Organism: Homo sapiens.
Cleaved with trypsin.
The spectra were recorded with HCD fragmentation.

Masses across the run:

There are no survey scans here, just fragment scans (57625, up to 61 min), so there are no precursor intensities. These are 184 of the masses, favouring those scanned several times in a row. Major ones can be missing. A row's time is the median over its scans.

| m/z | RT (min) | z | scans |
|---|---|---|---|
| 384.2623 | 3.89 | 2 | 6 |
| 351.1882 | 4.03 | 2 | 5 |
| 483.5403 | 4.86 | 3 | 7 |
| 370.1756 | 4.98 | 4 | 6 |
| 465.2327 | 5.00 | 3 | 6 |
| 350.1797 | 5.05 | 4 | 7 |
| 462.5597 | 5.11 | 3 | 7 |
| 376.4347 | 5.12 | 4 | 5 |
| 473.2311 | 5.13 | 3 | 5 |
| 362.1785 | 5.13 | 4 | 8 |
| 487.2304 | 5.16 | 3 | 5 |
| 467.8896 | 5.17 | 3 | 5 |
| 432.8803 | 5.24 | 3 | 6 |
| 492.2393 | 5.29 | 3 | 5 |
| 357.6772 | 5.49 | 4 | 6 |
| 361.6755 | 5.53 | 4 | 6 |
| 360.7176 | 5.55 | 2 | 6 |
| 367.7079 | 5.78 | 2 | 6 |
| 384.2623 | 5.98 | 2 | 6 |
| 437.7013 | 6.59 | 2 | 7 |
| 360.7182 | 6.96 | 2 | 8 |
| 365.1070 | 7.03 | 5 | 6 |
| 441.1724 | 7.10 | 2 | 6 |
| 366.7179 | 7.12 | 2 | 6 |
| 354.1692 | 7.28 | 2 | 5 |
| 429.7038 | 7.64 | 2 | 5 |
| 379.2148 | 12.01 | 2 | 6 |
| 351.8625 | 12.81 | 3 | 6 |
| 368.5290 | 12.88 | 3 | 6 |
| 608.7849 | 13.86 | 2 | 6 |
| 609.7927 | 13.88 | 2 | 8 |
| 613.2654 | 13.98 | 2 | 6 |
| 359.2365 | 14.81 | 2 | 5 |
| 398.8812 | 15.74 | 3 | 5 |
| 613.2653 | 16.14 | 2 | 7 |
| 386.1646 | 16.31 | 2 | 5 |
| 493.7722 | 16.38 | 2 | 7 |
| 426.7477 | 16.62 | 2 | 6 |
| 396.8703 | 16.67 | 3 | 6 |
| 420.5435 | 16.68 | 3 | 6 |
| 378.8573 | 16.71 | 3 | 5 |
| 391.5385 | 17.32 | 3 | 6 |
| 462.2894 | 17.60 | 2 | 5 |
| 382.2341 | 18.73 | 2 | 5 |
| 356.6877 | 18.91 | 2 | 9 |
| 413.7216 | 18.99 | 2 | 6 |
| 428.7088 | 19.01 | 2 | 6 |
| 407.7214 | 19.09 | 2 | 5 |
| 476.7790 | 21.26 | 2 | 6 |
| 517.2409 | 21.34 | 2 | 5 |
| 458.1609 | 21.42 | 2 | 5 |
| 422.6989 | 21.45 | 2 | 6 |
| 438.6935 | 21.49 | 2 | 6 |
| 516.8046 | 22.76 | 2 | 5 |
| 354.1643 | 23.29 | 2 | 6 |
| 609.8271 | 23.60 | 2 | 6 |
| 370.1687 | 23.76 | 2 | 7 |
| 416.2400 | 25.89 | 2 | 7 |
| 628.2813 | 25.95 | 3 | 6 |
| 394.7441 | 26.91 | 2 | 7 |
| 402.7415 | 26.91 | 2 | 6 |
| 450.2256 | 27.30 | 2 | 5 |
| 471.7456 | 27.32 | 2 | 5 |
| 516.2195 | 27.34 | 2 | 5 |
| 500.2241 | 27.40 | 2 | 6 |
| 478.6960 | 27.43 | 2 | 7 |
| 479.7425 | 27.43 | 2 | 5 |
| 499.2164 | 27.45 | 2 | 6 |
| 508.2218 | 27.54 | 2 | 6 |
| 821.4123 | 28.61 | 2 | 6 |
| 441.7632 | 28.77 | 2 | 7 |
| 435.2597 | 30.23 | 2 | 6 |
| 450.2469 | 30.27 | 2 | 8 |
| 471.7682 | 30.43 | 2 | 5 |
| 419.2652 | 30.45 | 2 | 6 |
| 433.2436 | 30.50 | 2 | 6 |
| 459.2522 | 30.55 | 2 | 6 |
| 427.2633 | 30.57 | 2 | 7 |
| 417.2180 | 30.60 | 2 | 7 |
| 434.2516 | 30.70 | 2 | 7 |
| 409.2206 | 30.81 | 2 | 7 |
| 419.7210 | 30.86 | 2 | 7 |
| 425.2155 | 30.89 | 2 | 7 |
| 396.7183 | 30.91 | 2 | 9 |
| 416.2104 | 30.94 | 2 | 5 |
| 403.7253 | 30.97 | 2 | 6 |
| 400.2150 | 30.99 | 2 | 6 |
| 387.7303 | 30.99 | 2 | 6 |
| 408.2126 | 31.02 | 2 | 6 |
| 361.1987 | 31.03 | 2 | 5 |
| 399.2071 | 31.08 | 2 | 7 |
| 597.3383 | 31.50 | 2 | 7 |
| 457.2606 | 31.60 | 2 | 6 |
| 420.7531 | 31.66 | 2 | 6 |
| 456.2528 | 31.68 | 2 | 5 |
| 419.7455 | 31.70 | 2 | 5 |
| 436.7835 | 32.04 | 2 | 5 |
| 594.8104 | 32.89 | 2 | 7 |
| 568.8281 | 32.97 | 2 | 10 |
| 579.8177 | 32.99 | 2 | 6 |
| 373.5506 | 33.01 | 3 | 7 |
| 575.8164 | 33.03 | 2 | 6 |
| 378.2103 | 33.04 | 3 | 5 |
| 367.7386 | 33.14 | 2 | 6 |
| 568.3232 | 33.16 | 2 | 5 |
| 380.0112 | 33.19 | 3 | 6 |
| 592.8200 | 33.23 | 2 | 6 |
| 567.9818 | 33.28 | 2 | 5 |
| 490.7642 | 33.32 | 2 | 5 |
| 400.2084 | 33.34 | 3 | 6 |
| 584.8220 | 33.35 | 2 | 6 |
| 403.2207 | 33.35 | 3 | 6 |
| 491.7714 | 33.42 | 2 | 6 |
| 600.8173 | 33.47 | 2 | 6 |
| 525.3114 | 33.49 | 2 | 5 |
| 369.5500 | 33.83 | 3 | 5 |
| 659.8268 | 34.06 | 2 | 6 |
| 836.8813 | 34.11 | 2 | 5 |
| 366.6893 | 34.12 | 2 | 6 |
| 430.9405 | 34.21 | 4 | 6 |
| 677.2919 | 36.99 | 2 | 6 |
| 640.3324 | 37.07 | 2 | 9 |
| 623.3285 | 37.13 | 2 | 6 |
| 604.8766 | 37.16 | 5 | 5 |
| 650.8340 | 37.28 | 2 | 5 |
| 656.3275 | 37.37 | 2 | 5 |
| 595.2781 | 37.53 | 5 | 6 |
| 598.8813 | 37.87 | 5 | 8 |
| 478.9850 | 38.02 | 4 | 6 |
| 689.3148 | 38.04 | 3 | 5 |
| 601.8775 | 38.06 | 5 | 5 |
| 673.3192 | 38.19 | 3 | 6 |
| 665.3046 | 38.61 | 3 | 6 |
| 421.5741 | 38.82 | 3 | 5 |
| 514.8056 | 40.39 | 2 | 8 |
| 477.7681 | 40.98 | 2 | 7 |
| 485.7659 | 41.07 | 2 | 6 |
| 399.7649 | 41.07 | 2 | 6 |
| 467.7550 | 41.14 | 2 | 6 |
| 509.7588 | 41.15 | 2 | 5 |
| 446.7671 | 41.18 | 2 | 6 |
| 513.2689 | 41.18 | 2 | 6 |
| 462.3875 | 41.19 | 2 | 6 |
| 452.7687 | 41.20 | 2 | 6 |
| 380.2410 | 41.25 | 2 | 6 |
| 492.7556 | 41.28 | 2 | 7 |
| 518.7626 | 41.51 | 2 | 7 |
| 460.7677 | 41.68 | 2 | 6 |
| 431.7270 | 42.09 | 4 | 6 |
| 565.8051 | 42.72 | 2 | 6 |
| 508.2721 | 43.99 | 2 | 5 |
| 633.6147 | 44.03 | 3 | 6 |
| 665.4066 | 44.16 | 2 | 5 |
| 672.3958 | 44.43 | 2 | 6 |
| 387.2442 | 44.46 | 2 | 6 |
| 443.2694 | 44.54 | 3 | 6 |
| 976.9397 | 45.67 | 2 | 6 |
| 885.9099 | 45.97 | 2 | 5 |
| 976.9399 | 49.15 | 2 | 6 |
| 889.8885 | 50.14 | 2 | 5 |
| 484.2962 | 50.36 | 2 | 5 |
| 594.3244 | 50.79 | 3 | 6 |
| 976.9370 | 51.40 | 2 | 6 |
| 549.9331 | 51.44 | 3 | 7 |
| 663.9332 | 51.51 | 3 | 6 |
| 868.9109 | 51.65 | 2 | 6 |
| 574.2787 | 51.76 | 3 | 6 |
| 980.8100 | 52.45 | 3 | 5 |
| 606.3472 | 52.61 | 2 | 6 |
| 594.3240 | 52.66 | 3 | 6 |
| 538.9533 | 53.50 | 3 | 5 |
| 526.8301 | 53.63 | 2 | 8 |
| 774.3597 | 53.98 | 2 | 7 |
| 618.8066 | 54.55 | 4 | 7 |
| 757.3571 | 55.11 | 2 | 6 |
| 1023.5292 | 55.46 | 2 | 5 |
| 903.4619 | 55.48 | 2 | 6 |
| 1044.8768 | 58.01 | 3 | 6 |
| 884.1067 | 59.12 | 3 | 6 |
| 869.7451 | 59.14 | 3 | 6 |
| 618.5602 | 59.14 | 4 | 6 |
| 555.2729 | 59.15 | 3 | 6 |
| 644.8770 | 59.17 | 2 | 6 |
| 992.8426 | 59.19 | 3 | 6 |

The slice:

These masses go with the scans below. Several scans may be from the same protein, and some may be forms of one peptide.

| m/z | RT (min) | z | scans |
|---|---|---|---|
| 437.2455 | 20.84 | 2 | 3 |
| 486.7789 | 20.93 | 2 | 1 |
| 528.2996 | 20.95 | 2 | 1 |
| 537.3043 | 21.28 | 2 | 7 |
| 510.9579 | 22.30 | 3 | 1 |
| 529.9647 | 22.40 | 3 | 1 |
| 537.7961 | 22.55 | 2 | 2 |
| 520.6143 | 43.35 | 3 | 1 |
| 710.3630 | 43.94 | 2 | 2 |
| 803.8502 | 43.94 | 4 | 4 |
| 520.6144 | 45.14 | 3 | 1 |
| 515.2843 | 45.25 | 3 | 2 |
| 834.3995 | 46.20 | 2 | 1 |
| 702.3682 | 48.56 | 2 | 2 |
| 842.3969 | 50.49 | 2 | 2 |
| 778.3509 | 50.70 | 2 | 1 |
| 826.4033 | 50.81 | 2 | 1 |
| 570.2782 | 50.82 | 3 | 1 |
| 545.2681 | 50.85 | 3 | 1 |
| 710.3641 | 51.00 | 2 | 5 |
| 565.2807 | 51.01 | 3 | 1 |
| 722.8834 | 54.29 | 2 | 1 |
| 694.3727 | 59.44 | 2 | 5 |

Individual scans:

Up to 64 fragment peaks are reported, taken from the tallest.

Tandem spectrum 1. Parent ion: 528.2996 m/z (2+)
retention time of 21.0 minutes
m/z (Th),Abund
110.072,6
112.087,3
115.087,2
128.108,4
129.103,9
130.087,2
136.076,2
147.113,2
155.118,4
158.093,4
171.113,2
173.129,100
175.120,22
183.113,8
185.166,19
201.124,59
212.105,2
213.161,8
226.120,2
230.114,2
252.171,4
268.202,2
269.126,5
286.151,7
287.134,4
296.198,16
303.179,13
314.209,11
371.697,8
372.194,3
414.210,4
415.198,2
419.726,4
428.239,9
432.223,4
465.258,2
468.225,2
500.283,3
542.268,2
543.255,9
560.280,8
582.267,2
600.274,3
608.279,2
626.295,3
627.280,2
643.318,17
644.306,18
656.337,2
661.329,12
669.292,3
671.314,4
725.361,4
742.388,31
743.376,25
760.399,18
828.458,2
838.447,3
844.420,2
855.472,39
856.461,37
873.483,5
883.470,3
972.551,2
Identified fragments: 175.120 y1, 303.179 y2, 432.223 y3, 560.280 y4, 643.318 y5, 742.388 y6, 371.697 y6++, 855.472 y7, 428.239 y7++, 201.124 b2, 314.209 b3, 158.093 y1-NH3, 286.151 y2-NH3, 414.210 y3-H2O, 415.198 y3-NH3, 542.268 y4-H2O, 543.255 y4-NH3, 626.295 y5-NH3, 725.361 y6-NH3, 838.447 y7-NH3, 419.726 y7-NH3++, 183.113 b2-H2O, 296.198 b3-H2O, 173.129 a2, 185.166 VI-CO internal, 212.105 T(-h2o)Q internal, 213.161 VI internal, 112.087 immonium R-NH3
Likeliest peptide: TVIVT(-h2o)QEQR
Conf.: fairly high, 85%
From: Phosphoenolpyruvate carboxykinase, cytosolic [GTP] (PCK1, P35558)

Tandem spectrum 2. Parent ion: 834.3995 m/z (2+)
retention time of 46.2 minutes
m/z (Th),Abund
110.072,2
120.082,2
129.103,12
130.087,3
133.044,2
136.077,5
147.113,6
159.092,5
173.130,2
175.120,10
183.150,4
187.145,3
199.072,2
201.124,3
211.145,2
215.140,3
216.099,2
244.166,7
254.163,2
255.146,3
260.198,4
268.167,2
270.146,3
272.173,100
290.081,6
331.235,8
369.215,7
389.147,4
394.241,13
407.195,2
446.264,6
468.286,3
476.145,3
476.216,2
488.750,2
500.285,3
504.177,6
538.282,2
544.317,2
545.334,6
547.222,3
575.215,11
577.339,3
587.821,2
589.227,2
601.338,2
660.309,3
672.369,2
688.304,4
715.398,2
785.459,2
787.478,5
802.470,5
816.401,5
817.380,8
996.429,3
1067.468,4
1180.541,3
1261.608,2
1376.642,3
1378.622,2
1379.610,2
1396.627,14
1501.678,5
Identified fragments: 175.120 y1, 272.173 y2, 601.338 y5, 672.369 y6, 785.459 y7, 1261.608 y10, 1376.642 y11, 407.195 b3, 996.429 b7, 1067.468 b8, 1180.541 b9, 1396.627 b11, 254.163 y2-H2O, 255.146 y2-NH3, 1378.622 b11-H2O, 1379.610 b11-NH3, 187.145 LT-CO internal, 215.140 LT internal, 133.044 immonium C(cam), 136.077 immonium Y, 159.092 immonium W
Likeliest peptide: KYDNC(cam)W(ox)LALTDPR
Conf.: medium, 75%
From: Phosphoenolpyruvate carboxykinase, cytosolic [GTP] (PCK1, P35558), if the peptide is right

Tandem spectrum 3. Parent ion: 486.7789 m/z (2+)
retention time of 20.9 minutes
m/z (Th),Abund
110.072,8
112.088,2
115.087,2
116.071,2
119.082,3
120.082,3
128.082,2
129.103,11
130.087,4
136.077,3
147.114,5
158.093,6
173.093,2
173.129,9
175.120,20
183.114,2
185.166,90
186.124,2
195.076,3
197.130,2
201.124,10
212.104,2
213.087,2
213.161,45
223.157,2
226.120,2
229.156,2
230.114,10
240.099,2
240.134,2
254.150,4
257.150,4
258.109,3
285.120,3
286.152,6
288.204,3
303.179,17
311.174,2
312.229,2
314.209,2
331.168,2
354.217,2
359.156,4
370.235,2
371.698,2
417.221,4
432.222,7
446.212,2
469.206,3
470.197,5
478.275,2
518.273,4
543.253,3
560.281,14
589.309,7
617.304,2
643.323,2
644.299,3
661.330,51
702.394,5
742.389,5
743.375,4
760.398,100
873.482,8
Compared with scan 1, the neutral mass is about 83.04 Da lighter. Shared peaks include that scan's y1, y2, y3 and y4.
Identified fragments: 175.120 y1, 303.179 y2, 432.222 y3, 560.281 y4, 661.330 y5, 331.168 y5++, 760.398 y6, 873.482 y7, 213.161 b2, 312.229 b3, 158.093 y1-NH3, 286.152 y2-NH3, 543.253 y4-NH3, 643.323 y5-H2O, 644.299 y5-NH3, 742.389 y6-H2O, 743.375 y6-NH3, 371.698 y6-H2O++, 185.166 a2, 173.129 VT-CO internal, 183.114 VT-H2O internal, 201.124 VT internal, 212.104 TQ-H2O internal, 230.114 TQ internal, 240.099 QE-H2O internal, 258.109 QE internal, 314.209 IVT internal, 359.156 TQE internal, 112.088 immonium R-NH3
Likeliest peptide: VIVTQEQR
Conf.: high, 99%
From: Phosphoenolpyruvate carboxykinase, cytosolic [GTP] (PCK1, P35558)

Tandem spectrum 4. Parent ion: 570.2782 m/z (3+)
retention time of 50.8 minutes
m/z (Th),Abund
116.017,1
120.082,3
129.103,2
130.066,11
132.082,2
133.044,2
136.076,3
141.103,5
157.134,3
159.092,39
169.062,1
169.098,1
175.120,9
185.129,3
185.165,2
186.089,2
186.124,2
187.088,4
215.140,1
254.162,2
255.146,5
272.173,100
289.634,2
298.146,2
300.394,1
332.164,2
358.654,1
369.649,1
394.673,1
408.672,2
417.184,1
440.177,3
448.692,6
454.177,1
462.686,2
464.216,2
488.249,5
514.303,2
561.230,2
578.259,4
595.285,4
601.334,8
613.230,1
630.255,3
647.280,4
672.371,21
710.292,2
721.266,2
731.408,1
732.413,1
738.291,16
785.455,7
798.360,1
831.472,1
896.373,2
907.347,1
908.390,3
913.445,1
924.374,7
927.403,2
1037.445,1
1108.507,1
Identified fragments: 175.120 y1, 272.173 y2, 488.249 y4, 601.334 y5, 672.371 y6, 785.455 y7, 186.124 b1, 464.216 b3, 578.259 b4, 289.634 b4++, 738.291 b5, 369.649 b5++, 924.374 b6, 462.686 b6++, 254.162 y2-H2O, 255.146 y2-NH3, 332.164 b2-NH3, 561.230 b4-NH3, 721.266 b5-NH3, 907.347 b6-NH3, 454.177 b6-NH3++, 710.292 a5, 896.373 a6, 157.134 LA-CO internal, 185.129 LA internal, 215.140 LT internal, 133.044 immonium C(cam), 136.076 immonium Y, 159.092 immonium W
Likeliest peptide: (cam)-KYDNC(cam)WLALTDPR
Conf.: low, 40%
Other contenders: K(cam)YDNC(cam)WLALTDPR (very low, 35%)
From: Phosphoenolpyruvate carboxykinase, cytosolic [GTP] (PCK1, P35558), if the peptide is right

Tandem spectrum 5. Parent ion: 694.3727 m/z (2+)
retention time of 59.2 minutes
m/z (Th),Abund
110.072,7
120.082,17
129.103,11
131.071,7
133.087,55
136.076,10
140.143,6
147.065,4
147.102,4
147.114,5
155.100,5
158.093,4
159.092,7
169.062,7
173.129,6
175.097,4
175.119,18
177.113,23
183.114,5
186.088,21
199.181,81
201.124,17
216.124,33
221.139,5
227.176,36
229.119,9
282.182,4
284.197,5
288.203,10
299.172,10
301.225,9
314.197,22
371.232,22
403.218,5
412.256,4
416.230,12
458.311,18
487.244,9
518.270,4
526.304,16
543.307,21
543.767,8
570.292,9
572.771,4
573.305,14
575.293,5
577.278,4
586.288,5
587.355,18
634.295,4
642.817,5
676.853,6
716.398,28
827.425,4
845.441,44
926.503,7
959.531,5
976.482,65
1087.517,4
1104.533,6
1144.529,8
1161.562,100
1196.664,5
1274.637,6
Identified fragments: 175.119 y1, 288.203 y2, 458.311 y4, 587.355 y5, 716.398 y6, 845.441 y7, 976.482 y8, 1104.533 y9, 1161.562 y10, 1274.637 y11, 227.176 b2, 284.197 b3, 412.256 b4, 158.093 y1-NH3, 827.425 y7-H2O, 1087.517 y9-NH3, 543.767 y9-H2O++, 1144.529 y10-NH3, 572.771 y10-NH3++, 199.181 a2, 186.088 GQ internal, 299.172 LGQ internal
Likeliest peptide: LLGQMEEEGILR
Conf.: high, 99%
From: Phosphoenolpyruvate carboxykinase, cytosolic [GTP] (PCK1, P35558)

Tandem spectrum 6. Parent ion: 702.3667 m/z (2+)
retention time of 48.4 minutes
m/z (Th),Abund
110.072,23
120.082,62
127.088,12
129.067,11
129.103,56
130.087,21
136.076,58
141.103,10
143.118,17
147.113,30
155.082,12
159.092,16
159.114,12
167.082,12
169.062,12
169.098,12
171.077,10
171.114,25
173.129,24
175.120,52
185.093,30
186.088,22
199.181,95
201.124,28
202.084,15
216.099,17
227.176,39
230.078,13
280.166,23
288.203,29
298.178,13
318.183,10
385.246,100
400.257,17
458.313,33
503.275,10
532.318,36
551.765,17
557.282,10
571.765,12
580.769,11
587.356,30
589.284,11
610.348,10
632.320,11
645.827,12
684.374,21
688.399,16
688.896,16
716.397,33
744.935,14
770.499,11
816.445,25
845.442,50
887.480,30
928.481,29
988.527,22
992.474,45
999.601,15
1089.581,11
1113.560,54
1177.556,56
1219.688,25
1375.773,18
Against scan 5, this peptide measures about 15.99 Da heavier. Shared peaks include that scan's b2, y1, y2, y4, y5, y6 and y7. Shifted by that mass: scan 5's y8 to 992.474, y10 to 1177.556.
Identified fragments: 175.120 y1, 288.203 y2, 458.313 y4, 587.356 y5, 716.397 y6, 845.442 y7, 992.474 y8, 1177.556 y10, 589.284 y10++, 645.827 y11++, 227.176 b2, 928.481 y8-CH4SO, 551.765 y9-H2O++, 1113.560 y10-CH4SO, 557.282 y10-CH4SO++, 580.769 y10-NH3++, 199.181 a2
Likeliest peptide: LLGQM(ox)EEEGILR
Conf.: high, 99%
From: Phosphoenolpyruvate carboxykinase, cytosolic [GTP] (PCK1, P35558)

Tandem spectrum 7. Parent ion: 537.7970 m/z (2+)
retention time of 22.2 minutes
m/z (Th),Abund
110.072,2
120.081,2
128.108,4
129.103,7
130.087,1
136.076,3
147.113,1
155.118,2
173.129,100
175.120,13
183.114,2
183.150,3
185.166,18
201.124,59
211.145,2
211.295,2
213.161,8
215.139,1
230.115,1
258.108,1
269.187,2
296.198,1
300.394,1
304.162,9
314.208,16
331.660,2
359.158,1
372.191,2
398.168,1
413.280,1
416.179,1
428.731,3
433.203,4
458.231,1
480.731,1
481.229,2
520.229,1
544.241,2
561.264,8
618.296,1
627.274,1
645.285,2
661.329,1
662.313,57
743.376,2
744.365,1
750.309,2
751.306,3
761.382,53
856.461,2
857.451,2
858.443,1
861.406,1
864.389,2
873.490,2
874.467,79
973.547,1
Relative to scan 1, the neutral mass is about 18.99 Da heavier. The peaks in common include scan 1's b2, b3 and y1. Shifted by that mass: scan 1's y5 to 662.313, y6 to 761.382, y7 to 874.467.
Identified fragments: 175.120 y1, 304.162 y2, 433.203 y3, 561.264 y4, 662.313 y5, 331.660 y5++, 761.382 y6, 874.467 y7, 201.124 b2, 314.208 b3, 413.280 b4, 416.179 y3-NH3, 544.241 y4-NH3, 645.285 y5-NH3, 743.376 y6-H2O, 372.191 y6-H2O++, 856.461 y7-H2O, 428.731 y7-H2O++, 183.114 b2-H2O, 296.198 b3-H2O, 173.129 a2, 185.166 VI-CO internal, 213.161 VI internal, 230.115 TQ internal, 258.108 QE internal, 359.158 TQE internal
Likeliest peptide: TVIVTQEQ(deam)R
Conf.: high, 99%
From: Phosphoenolpyruvate carboxykinase, cytosolic [GTP] (PCK1, P35558)

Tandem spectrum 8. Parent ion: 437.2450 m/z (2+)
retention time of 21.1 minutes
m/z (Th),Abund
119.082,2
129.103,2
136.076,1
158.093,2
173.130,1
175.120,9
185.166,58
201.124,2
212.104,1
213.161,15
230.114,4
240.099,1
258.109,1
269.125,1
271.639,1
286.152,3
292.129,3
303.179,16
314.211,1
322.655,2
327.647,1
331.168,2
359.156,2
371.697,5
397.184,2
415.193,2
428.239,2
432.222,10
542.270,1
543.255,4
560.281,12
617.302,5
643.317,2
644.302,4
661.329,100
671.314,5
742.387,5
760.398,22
Compared with scan 3, this peptide measures about 99.07 Da lighter. Recurring here: scan 3's y1, y2, y3, y4, y5, y5++ and y6. Shifted by that mass: that scan's b3 to 213.161 (b2 here).
Identified fragments: 175.120 y1, 303.179 y2, 432.222 y3, 560.281 y4, 661.329 y5, 331.168 y5++, 760.398 y6, 213.161 b2, 314.211 b3, 158.093 y1-NH3, 286.152 y2-NH3, 415.193 y3-NH3, 542.270 y4-H2O, 543.255 y4-NH3, 271.639 y4-H2O++, 643.317 y5-H2O, 644.302 y5-NH3, 322.655 y5-NH3++, 742.387 y6-H2O, 371.697 y6-H2O++, 185.166 a2, 428.239 p-H2O++, 173.130 VT-CO internal, 201.124 VT internal, 212.104 TQ-H2O internal, 230.114 TQ internal, 240.099 QE-H2O internal, 258.109 QE internal, 359.156 TQE internal
Likeliest peptide: IVTQEQR
Conf.: high, 99%
From: Phosphoenolpyruvate carboxykinase, cytosolic [GTP] (PCK1, P35558)

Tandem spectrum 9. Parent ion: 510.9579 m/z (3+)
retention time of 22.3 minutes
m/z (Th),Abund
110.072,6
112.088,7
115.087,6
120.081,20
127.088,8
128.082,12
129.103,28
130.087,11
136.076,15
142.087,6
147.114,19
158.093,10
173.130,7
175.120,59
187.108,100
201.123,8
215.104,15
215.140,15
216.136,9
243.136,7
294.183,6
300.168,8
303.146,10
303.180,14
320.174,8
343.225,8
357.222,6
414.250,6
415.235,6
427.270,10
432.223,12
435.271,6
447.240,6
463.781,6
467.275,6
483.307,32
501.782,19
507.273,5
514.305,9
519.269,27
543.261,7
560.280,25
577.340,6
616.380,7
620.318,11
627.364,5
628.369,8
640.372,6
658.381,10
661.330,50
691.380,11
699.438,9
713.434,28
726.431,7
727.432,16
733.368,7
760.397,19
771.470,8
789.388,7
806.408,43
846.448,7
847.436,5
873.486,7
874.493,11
Compared with scan 3, the neutral mass is about 558.31 Da heavier. Shared peaks include scan 3's y1, y2, y3, y4, y5, y6 and y7. Moved by the same mass: scan 3's b2 to 771.470 (b7 here).
Identified fragments: 175.120 y1, 303.180 y2, 432.223 y3, 560.280 y4, 661.330 y5, 760.397 y6, 873.486 y7, 243.136 b2, 658.381 b6, 771.470 b7, 158.093 y1-NH3, 543.261 y4-NH3, 640.372 b6-H2O, 215.140 a2, 112.088 immonium R-NH3
Likeliest peptide: IESKTVIVTQEQR
Conf.: high, 99%
From: Phosphoenolpyruvate carboxykinase, cytosolic [GTP] (PCK1, P35558)

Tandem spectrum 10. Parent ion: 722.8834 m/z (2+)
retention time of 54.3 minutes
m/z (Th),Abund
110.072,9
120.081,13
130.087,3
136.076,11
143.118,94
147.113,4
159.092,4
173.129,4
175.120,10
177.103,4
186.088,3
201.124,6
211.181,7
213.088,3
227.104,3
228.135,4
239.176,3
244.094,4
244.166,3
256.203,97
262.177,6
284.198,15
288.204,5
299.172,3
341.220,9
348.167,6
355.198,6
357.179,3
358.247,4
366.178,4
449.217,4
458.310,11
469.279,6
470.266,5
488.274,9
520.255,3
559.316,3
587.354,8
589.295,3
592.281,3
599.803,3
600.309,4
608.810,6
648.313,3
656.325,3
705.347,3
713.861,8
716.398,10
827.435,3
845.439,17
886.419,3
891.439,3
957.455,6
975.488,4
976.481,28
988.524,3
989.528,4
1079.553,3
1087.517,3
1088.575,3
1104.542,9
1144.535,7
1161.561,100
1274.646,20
Compared with scan 5, the neutral mass is about 57.02 Da heavier. The peaks in common include that scan's y4, y5, y6, y7, y8, y9, y10 and y11. Moved by the same mass: scan 5's b2 to 284.198, b3 to 341.220, b4 to 469.279.
Identified fragments: 175.120 y1, 288.204 y2, 458.310 y4, 587.354 y5, 716.398 y6, 845.439 y7, 976.481 y8, 1104.542 y9, 1161.561 y10, 1274.646 y11, 284.198 b2, 341.220 b3, 469.279 b4, 827.435 y7-H2O, 1087.517 y9-NH3, 1144.535 y10-NH3, 143.118 a1, 256.203 a2, 186.088 GQ internal, 299.172 LGQ internal
Likeliest peptide: (cam)-LLGQMEEEGILR
Conf.: medium, 80%
From: Phosphoenolpyruvate carboxykinase, cytosolic [GTP] (PCK1, P35558), if the peptide is right

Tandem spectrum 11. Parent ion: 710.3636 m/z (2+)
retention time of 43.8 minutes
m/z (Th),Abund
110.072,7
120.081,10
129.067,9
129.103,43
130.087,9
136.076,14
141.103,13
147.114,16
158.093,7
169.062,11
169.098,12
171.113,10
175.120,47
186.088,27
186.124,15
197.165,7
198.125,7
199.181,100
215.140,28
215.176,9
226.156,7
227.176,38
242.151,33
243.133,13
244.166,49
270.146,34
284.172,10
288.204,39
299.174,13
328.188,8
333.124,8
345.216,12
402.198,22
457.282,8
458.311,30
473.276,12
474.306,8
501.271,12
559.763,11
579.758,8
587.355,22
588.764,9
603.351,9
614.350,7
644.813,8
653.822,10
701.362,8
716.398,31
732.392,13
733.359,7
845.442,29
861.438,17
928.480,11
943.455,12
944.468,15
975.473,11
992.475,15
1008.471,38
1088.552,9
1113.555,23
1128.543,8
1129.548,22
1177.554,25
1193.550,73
Compared with scan 5, this peptide measures about 31.98 Da heavier. Shared peaks include that scan's b2, y1, y2, y4, y5, y6 and y7. Shifted by that mass: that scan's y8 to 1008.471, y10 to 1193.550.
Identified fragments: 175.120 y1, 288.204 y2, 458.311 y4, 587.355 y5, 716.398 y6, 845.442 y7, 1008.471 y8, 1193.550 y10, 653.822 y11++, 227.176 b2, 158.093 y1-NH3, 559.763 y9-H2O++, 588.764 y10-NH3++, 644.813 y11-H2O++, 199.181 a2, 701.362 p-H2O++, 171.113 LG internal, 186.088 GQ internal, 299.174 LGQ internal
Likeliest peptide: LLGQM(diox)EEEGILR
Conf.: fairly high, 90%
From: Phosphoenolpyruvate carboxykinase, cytosolic [GTP] (PCK1, P35558)

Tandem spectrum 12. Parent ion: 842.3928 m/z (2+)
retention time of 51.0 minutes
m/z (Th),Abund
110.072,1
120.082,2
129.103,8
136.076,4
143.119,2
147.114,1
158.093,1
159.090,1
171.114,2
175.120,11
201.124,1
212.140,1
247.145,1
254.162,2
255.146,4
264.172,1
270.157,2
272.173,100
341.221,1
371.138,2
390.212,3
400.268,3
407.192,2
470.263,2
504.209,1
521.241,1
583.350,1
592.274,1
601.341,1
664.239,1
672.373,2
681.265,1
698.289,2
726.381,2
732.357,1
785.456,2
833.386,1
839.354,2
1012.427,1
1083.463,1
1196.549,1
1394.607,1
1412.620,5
Identified fragments: 175.120 y1, 272.173 y2, 601.341 y5, 672.373 y6, 785.456 y7, 407.192 b3, 521.241 b4, 681.265 b5, 1012.427 b7, 1083.463 b8, 1196.549 b9, 1412.620 b11, 158.093 y1-NH3, 254.162 y2-H2O, 255.146 y2-NH3, 504.209 b4-NH3, 664.239 b5-NH3, 1394.607 b11-H2O, 264.172 a2, 833.386 p-H2O++, 136.076 immonium Y, 159.090 immonium W
Likeliest peptide: KYDNC(cam)W(diox)LALTDPR
Conf.: fairly high, 90%
From: Phosphoenolpyruvate carboxykinase, cytosolic [GTP] (PCK1, P35558)

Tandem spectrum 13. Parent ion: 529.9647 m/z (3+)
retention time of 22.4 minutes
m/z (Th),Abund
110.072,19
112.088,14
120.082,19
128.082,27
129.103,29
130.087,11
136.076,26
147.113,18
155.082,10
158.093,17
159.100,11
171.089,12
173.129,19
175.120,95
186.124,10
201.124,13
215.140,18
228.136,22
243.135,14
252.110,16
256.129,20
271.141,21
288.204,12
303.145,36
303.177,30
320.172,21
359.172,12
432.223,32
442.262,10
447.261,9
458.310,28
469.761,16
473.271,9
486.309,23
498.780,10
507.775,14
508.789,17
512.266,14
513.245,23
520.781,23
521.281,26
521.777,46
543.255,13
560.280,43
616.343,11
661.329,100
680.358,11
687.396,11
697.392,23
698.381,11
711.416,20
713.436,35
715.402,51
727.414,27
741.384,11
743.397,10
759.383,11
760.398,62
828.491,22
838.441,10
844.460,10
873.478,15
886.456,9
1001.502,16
Relative to scan 9, this peptide measures about 57.02 Da heavier. The peaks in common include that scan's b2, y1, y2, y3, y4, y5, y6 and y7. Shifted by that mass: that scan's b6 to 715.402, b7 to 828.491.
Identified fragments: 175.120 y1, 303.177 y2, 432.223 y3, 560.280 y4, 661.329 y5, 760.398 y6, 873.478 y7, 243.135 b2, 715.402 b6, 828.491 b7, 158.093 y1-NH3, 543.255 y4-NH3, 697.392 b6-H2O, 698.381 b6-NH3, 215.140 a2, 473.271 SK(cam)TV internal, 112.088 immonium R-NH3
Likeliest peptide: IESK(cam)TVIVTQEQR
Conf.: medium, 65%
Other contenders: (cam)-IESKTVIVTQEQR (very low, 5%)
From: Phosphoenolpyruvate carboxykinase, cytosolic [GTP] (PCK1, P35558), if the peptide is right

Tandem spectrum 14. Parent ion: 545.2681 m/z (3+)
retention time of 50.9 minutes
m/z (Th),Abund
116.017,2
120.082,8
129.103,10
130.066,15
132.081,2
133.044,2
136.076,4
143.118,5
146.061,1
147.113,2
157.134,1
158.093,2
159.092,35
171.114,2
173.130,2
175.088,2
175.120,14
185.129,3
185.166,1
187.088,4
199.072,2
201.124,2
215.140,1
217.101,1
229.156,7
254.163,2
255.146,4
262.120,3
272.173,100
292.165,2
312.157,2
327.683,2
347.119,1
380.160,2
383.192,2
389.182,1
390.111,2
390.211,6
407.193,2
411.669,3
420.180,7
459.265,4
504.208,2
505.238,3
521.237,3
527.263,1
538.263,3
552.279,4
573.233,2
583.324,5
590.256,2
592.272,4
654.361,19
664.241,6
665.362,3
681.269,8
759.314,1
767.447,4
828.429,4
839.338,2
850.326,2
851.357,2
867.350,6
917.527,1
Identified fragments: 175.120 y1, 272.173 y2, 583.324 y5, 654.361 y6, 327.683 y6++, 767.447 y7, 292.165 b2, 407.193 b3, 521.237 b4, 681.269 b5, 867.350 b6, 158.093 y1-NH3, 254.163 y2-H2O, 255.146 y2-NH3, 389.182 b3-H2O, 504.208 b4-NH3, 664.241 b5-NH3, 850.326 b6-NH3, 157.134 LA-CO internal, 185.129 LA internal, 199.072 TD(-h2o) internal, 215.140 LT internal, 312.157 LTD(-h2o) internal, 347.119 C(cam)W internal, 383.192 ALTD(-h2o) internal, 390.111 DNC(cam) internal, 133.044 immonium C(cam), 136.076 immonium Y, 159.092 immonium W
Likeliest peptide: KYDNC(cam)WLALTD(-h2o)PR
Conf.: low, 45%
Other contenders: KYDNC(cam)WLALT(-h2o)DPR (low, 40%)
From: Phosphoenolpyruvate carboxykinase, cytosolic [GTP] (PCK1, P35558)

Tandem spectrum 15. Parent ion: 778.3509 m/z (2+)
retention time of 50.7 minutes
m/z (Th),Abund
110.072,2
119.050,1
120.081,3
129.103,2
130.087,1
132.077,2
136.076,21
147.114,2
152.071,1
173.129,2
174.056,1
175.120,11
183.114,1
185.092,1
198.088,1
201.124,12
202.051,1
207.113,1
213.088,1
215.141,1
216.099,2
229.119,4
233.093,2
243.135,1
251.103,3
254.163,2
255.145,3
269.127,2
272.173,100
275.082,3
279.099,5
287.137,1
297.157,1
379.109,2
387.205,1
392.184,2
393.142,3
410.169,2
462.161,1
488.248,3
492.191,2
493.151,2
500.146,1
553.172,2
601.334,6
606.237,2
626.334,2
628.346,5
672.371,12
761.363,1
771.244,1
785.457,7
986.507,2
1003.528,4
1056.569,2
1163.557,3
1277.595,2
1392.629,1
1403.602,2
Compared with scan 12, the neutral mass is about 128.08 Da lighter. Recurring here: scan 12's y1, y2, y5, y6 and y7. Shifted by that mass: scan 12's b5 to 553.172 (b4 here).
Identified fragments: 175.120 y1, 272.173 y2, 387.205 y3, 488.248 y4, 601.334 y5, 672.371 y6, 785.457 y7, 1003.528 y8, 1163.557 y9, 1277.595 y10, 1392.629 y11, 279.099 b2, 393.142 b3, 553.172 b4, 771.244 b5, 254.163 y2-H2O, 255.145 y2-NH3, 986.507 y8-NH3, 251.103 a2, 185.092 DP-CO internal, 213.088 DP internal, 215.141 LT internal, 275.082 NC(cam) internal, 379.109 C(cam)W(diox) internal, 492.191 C(cam)W(diox)L internal, 493.151 NC(cam)W(diox) internal, 606.237 NC(cam)W(diox)L internal, 136.076 immonium Y
Likeliest peptide: YDNC(cam)W(diox)LALTDPR
Conf.: fairly high, 90%
From: Phosphoenolpyruvate carboxykinase, cytosolic [GTP] (PCK1, P35558)

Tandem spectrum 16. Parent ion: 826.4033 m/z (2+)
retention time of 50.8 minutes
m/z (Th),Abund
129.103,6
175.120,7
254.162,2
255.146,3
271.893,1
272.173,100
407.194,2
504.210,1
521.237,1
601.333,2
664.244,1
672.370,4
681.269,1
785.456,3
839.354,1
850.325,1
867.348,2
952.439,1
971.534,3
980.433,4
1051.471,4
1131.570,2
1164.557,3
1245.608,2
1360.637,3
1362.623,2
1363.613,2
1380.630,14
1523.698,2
Against scan 12, this peptide measures about 31.98 Da lighter. Shared peaks include that scan's b3, b4, b5, y1, y2, y5, y6 and y7. Shifted by that mass: that scan's b7 to 980.433, b8 to 1051.471, b9 to 1164.557, b11 to 1380.630.
Identified fragments: 175.120 y1, 272.173 y2, 601.333 y5, 672.370 y6, 785.456 y7, 971.534 y8, 1131.570 y9, 1245.608 y10, 1360.637 y11, 1523.698 y12, 407.194 b3, 521.237 b4, 681.269 b5, 867.348 b6, 980.433 b7, 1051.471 b8, 1164.557 b9, 1380.630 b11, 254.162 y2-H2O, 255.146 y2-NH3, 504.210 b4-NH3, 664.244 b5-NH3, 850.325 b6-NH3, 1362.623 b11-H2O, 1363.613 b11-NH3, 839.354 a6, 952.439 a7
Likeliest peptide: KYDNC(cam)WLALTDPR
Conf.: high, 99%
From: Phosphoenolpyruvate carboxykinase, cytosolic [GTP] (PCK1, P35558)

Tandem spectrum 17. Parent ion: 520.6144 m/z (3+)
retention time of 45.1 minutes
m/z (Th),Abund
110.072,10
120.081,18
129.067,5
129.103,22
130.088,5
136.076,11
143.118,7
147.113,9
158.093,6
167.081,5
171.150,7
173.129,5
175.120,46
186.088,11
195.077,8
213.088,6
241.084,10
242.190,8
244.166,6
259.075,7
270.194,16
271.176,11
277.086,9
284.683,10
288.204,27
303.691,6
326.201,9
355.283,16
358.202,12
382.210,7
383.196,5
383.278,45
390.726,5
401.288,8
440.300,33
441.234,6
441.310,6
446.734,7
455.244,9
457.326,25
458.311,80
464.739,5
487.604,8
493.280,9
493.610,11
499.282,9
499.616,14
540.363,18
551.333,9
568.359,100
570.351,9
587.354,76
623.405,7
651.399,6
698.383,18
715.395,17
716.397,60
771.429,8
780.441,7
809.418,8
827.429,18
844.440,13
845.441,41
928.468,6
Against scan 6, this peptide measures about 156.10 Da heavier. Shared peaks include scan 6's y1, y2, y4, y5, y6 and y7. Moved by the same mass: scan 6's b2 to 383.278 (b3 here).
Identified fragments: 175.120 y1, 288.204 y2, 401.288 y3, 458.311 y4, 587.354 y5, 716.397 y6, 845.441 y7, 270.194 b2, 383.278 b3, 440.300 b4, 568.359 b5, 284.683 b5++, 715.395 b6, 358.202 b6++, 844.440 b7, 158.093 y1-NH3, 271.176 y2-NH3, 698.383 y6-H2O, 827.429 y7-H2O, 551.333 b5-NH3, 651.399 b6-CH4SO, 780.441 b7-CH4SO, 355.283 a3, 540.363 a5, 499.282 p-CH4SO+++, 186.088 GQ internal, 259.075 M(ox)E-H2O internal, 277.086 M(ox)E internal, 499.616 p-CH4SO+++ M+1
Likeliest peptide: RLLGQM(ox)EEEGILR
Conf.: high, 99%
From: Phosphoenolpyruvate carboxykinase, cytosolic [GTP] (PCK1, P35558)

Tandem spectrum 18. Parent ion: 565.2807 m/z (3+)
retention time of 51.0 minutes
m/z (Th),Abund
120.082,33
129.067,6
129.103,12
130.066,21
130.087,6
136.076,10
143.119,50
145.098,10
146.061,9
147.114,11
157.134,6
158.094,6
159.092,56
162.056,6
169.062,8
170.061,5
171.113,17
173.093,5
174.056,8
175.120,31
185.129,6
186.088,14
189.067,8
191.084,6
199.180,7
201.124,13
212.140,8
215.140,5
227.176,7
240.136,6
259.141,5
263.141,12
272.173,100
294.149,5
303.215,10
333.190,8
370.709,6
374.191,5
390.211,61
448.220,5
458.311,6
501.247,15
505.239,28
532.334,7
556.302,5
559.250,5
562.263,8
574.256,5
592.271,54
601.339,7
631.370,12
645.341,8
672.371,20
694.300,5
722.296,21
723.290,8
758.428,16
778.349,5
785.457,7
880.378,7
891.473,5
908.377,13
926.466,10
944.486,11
Compared with scan 16, this peptide measures about 42.03 Da heavier. Recurring here: that scan's y1, y2, y5, y6 and y7.
Identified fragments: 175.120 y1, 272.173 y2, 601.339 y5, 672.371 y6, 785.457 y7, 171.113 b1, 158.094 y1-NH3, 143.119 a1, 136.076 immonium Y, 159.092 immonium W
Likeliest peptide: (ac)-KYDNC(cam)WLALTDPR
Conf.: fairly high, 85%
From: Phosphoenolpyruvate carboxykinase, cytosolic [GTP] (PCK1, P35558)

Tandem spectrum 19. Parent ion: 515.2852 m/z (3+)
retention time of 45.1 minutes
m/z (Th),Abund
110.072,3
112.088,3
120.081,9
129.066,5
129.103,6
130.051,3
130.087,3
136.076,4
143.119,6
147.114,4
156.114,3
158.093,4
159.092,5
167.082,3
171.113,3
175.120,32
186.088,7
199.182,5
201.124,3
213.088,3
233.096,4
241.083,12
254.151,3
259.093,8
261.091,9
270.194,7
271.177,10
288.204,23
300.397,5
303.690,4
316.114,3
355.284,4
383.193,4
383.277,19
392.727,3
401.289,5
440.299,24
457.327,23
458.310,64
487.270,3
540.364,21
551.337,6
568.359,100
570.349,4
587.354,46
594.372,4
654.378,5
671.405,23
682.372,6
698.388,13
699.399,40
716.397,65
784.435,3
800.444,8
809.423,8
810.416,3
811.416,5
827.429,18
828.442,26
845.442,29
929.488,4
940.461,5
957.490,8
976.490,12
Compared with scan 17, this peptide measures about 15.99 Da lighter. Shared peaks include that scan's b5, y1, y2, y3, y4, y5, y6 and y7. Moved by the same mass: that scan's b6 to 699.399, b7 to 828.442.
Identified fragments: 175.120 y1, 288.204 y2, 401.289 y3, 458.310 y4, 587.354 y5, 716.397 y6, 845.442 y7, 976.490 y8, 270.194 b2, 383.277 b3, 440.299 b4, 568.359 b5, 699.399 b6, 828.442 b7, 957.490 b8, 158.093 y1-NH3, 271.177 y2-NH3, 698.388 y6-H2O, 827.429 y7-H2O, 551.337 b5-NH3, 682.372 b6-NH3, 811.416 b7-NH3, 940.461 b8-NH3, 355.284 a3, 540.364 a5, 671.405 a6, 800.444 a7, 929.488 a8, 143.119 LG-CO internal, 171.113 LG internal, 186.088 GQ internal, 233.096 ME-CO internal, 241.083 EE-H2O internal, 259.093 EE internal, 261.091 ME internal, 316.114 EEG internal, 112.088 immonium R-NH3
Likeliest peptide: RLLGQMEEEGILR
Conf.: high, 99%
From: Phosphoenolpyruvate carboxykinase, cytosolic [GTP] (PCK1, P35558)

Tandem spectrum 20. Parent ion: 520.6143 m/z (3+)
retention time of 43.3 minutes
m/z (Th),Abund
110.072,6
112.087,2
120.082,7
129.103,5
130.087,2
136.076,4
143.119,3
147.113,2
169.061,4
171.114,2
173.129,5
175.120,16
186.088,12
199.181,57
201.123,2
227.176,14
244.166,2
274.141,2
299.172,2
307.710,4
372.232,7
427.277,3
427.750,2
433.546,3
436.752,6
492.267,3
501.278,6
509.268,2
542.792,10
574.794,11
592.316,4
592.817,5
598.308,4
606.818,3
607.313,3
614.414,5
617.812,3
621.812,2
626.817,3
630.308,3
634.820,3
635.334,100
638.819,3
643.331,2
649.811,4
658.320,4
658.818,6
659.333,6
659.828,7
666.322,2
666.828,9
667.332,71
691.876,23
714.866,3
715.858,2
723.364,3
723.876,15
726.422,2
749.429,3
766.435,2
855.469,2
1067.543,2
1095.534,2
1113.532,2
Relative to scan 6, the neutral mass is about 156.10 Da heavier. Shared peaks include scan 6's b2 and y1. Shifted by that mass, divided by the ion's charge: that scan's y4 to 614.414 (y5 here), y10++ to 667.332 (y11++ here), y11++ to 723.876 (y12++ here).
Identified fragments: 175.120 y1, 614.414 y5, 307.710 y5++, 372.232 y6++, 436.752 y7++, 501.278 y8++, 574.794 y9++, 638.819 y10++, 667.332 y11++, 723.876 y12++, 227.176 b2, 427.277 y3-NH3, 726.422 y6-NH3, 855.469 y7-NH3, 427.750 y7-H2O++, 492.267 y8-H2O++, 542.792 y9-CH4SO++, 630.308 y10-NH3++, 635.334 y11-CH4SO++, 658.818 y11-NH3++, 691.876 y12-CH4SO++, 714.866 y12-H2O++, 199.181 a2, 143.119 LG-CO internal, 171.114 LG internal, 186.088 GQ internal, 299.172 LGQ internal, 112.087 immonium R-NH3
Likeliest peptide: LLGQM(ox)EEEGILRR
Conf.: high, 99%
From: Phosphoenolpyruvate carboxykinase, cytosolic [GTP] (PCK1, P35558)

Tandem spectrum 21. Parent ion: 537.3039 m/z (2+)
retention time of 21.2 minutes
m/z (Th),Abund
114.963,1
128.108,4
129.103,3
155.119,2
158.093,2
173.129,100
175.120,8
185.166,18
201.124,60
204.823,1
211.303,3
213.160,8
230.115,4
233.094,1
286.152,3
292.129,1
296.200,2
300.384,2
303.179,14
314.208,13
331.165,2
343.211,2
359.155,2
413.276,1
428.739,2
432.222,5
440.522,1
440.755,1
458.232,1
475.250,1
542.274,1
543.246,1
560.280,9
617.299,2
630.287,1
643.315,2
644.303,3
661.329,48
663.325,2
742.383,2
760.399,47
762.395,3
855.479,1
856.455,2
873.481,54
Relative to scan 7, this peptide measures about 0.99 Da lighter. Shared peaks include that scan's b2, b3, b4 and y1. Moved by the same mass, divided by the ion's charge: scan 7's y2 to 303.179, y3 to 432.222, y4 to 560.280, y5 to 661.329, y5++ to 331.165.
Identified fragments: 175.120 y1, 303.179 y2, 432.222 y3, 560.280 y4, 661.329 y5, 331.165 y5++, 760.399 y6, 873.481 y7, 201.124 b2, 314.208 b3, 413.276 b4, 158.093 y1-NH3, 286.152 y2-NH3, 542.274 y4-H2O, 643.315 y5-H2O, 644.303 y5-NH3, 742.383 y6-H2O, 855.479 y7-H2O, 856.455 y7-NH3, 296.200 b3-H2O, 173.129 a2, 185.166 VI-CO internal, 213.160 VI internal, 230.115 TQ internal, 359.155 TQE internal
Likeliest peptide: TVIVTQEQR
Conf.: high, 99%
From: Phosphoenolpyruvate carboxykinase, cytosolic [GTP] (PCK1, P35558)

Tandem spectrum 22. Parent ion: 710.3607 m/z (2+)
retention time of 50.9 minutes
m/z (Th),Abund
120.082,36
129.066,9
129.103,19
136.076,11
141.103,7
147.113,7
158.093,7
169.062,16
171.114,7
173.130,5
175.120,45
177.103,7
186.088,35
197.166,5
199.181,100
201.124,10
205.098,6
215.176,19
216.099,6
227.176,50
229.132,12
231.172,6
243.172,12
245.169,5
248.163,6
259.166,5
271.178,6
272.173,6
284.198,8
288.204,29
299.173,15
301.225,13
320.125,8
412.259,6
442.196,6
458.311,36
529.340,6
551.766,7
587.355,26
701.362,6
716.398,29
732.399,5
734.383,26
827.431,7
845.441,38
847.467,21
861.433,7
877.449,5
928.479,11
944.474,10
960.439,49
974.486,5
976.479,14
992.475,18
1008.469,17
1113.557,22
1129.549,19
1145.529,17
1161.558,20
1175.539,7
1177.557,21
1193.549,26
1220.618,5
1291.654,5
Same precursor as scan 11, but 7 min later. The peaks in common include scan 11's y1, y2, y4, y5, y6, y7, y8 and y10.
Identified fragments: 175.120 y1, 288.204 y2, 458.311 y4, 587.355 y5, 716.398 y6, 845.441 y7, 1008.469 y8, 1193.549 y10, 227.176 b2, 284.198 b3, 412.259 b4, 158.093 y1-NH3, 271.178 y2-NH3, 827.431 y7-H2O, 1175.539 y10-H2O, 199.181 a2, 701.362 p-H2O++, 171.114 LG internal, 186.088 GQ internal, 299.173 LGQ internal
Likeliest peptide: LLGQM(diox)EEEGILR
Conf.: fairly high, 90%
From: Phosphoenolpyruvate carboxykinase, cytosolic [GTP] (PCK1, P35558)

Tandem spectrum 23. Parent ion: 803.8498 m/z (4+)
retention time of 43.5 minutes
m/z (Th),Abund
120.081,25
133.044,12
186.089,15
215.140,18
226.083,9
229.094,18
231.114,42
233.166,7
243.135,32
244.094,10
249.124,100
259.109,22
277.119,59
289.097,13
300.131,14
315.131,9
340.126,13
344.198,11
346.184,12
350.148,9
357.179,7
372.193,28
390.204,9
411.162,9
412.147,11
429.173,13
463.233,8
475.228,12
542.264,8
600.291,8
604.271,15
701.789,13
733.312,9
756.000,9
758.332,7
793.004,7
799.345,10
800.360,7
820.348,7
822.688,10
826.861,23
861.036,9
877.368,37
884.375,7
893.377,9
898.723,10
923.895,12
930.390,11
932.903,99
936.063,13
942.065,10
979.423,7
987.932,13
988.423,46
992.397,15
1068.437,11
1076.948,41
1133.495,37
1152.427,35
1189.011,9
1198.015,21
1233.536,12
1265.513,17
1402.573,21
Identified fragments: 346.184 y3, 475.228 y4, 604.271 y5, 733.312 y6, 820.348 y7, 877.368 y8, 992.397 y9, 1152.427 y10, 1265.513 y11, 1402.573 y12, 701.789 y12++, 758.332 y13++, 826.861 y14++, 884.375 y15++, 932.903 y16++, 1076.948 y18++, 1133.495 y19++, 756.000 y19+++, 1198.015 y20++, 1233.536 y21++, 822.688 y21+++, 898.723 y23+++, 979.423 y25+++, 277.119 b2, 390.204 b3, 923.895 y16-H2O++, 987.932 y17-H2O++, 988.423 y17-NH3++, 1068.437 y18-NH3++, 1189.011 y20-H2O++, 259.109 b2-H2O, 372.193 b3-H2O, 800.360 b7-H2O, 930.390 b8-NH3, 249.124 a2, 799.345 p-H2O++++, 186.089 NA internal, 215.140 LE-CO internal, 226.083 EN-H2O internal, 229.094 NN internal, 243.135 LE internal, 244.094 EN internal, 289.097 C(cam)Q internal, 300.131 NNA internal, 315.131 NAE internal, 350.148 PDH internal, 357.179 LEN internal, 429.173 ENNA internal, 463.233 PDHI internal, 600.291 PDHIH internal, 120.081 immonium F, 133.044 immonium C(cam)
Likeliest peptide: EFLENNAELC(cam)QPDHIHIC(cam)DGSEEENGR
Conf.: high, 99%
From: Phosphoenolpyruvate carboxykinase, cytosolic [GTP] (PCK1, P35558)

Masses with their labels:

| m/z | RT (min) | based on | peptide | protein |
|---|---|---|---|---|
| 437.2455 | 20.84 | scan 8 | IVTQEQR | PCK1 |
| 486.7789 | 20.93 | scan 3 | VIVTQEQR | PCK1 |
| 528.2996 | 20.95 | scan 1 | TVIVT(-h2o)QEQR | PCK1 |
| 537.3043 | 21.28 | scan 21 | TVIVTQEQR | PCK1 |
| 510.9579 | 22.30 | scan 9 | IESKTVIVTQEQR | PCK1 |
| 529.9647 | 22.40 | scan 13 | IESK(cam)TVIVTQEQR (uncertain) | PCK1, if the peptide is right |
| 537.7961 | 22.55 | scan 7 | TVIVTQEQ(deam)R | PCK1 |
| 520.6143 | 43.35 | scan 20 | LLGQM(ox)EEEGILRR | PCK1 |
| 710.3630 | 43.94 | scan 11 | LLGQM(diox)EEEGILR | PCK1 |
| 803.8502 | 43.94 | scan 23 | EFLENNAELC(cam)QPDHIHIC(cam)DGSEEENGR | PCK1 |
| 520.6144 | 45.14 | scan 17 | RLLGQM(ox)EEEGILR | PCK1 |
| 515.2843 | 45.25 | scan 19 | RLLGQMEEEGILR | PCK1 |
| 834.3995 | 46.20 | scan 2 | KYDNC(cam)W(ox)LALTDPR (uncertain) | PCK1, if the peptide is right |
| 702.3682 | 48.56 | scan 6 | LLGQM(ox)EEEGILR | PCK1 |
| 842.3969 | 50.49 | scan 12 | KYDNC(cam)W(diox)LALTDPR | PCK1 |
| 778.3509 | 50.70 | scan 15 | YDNC(cam)W(diox)LALTDPR | PCK1 |
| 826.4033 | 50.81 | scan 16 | KYDNC(cam)WLALTDPR | PCK1 |
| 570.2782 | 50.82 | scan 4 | (cam)-KYDNC(cam)WLALTDPR (only a guess) | PCK1, if the peptide is right |
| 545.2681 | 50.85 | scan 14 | KYDNC(cam)WLALTD(-h2o)PR (site uncertain) | PCK1 |
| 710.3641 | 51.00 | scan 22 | LLGQM(diox)EEEGILR | PCK1 |
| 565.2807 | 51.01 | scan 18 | (ac)-KYDNC(cam)WLALTDPR | PCK1 |
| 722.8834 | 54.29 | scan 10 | (cam)-LLGQMEEEGILR (uncertain) | PCK1, if the peptide is right |
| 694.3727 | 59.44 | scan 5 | LLGQMEEEGILR | PCK1 |

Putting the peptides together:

- Scans 1, 3, 5, 6, 7, 8, 9, 11, 12, 14, 15, 16, 17, 18, 19, 20, 21, 22 and 23: 10 peptides of Phosphoenolpyruvate carboxykinase, cytosolic [GTP] (PCK1, P35558). These scans cover residues 29-68, 71-83 and 88-100 of its 622 residues. Scans 2, 4, 10 and 13 may belong here too.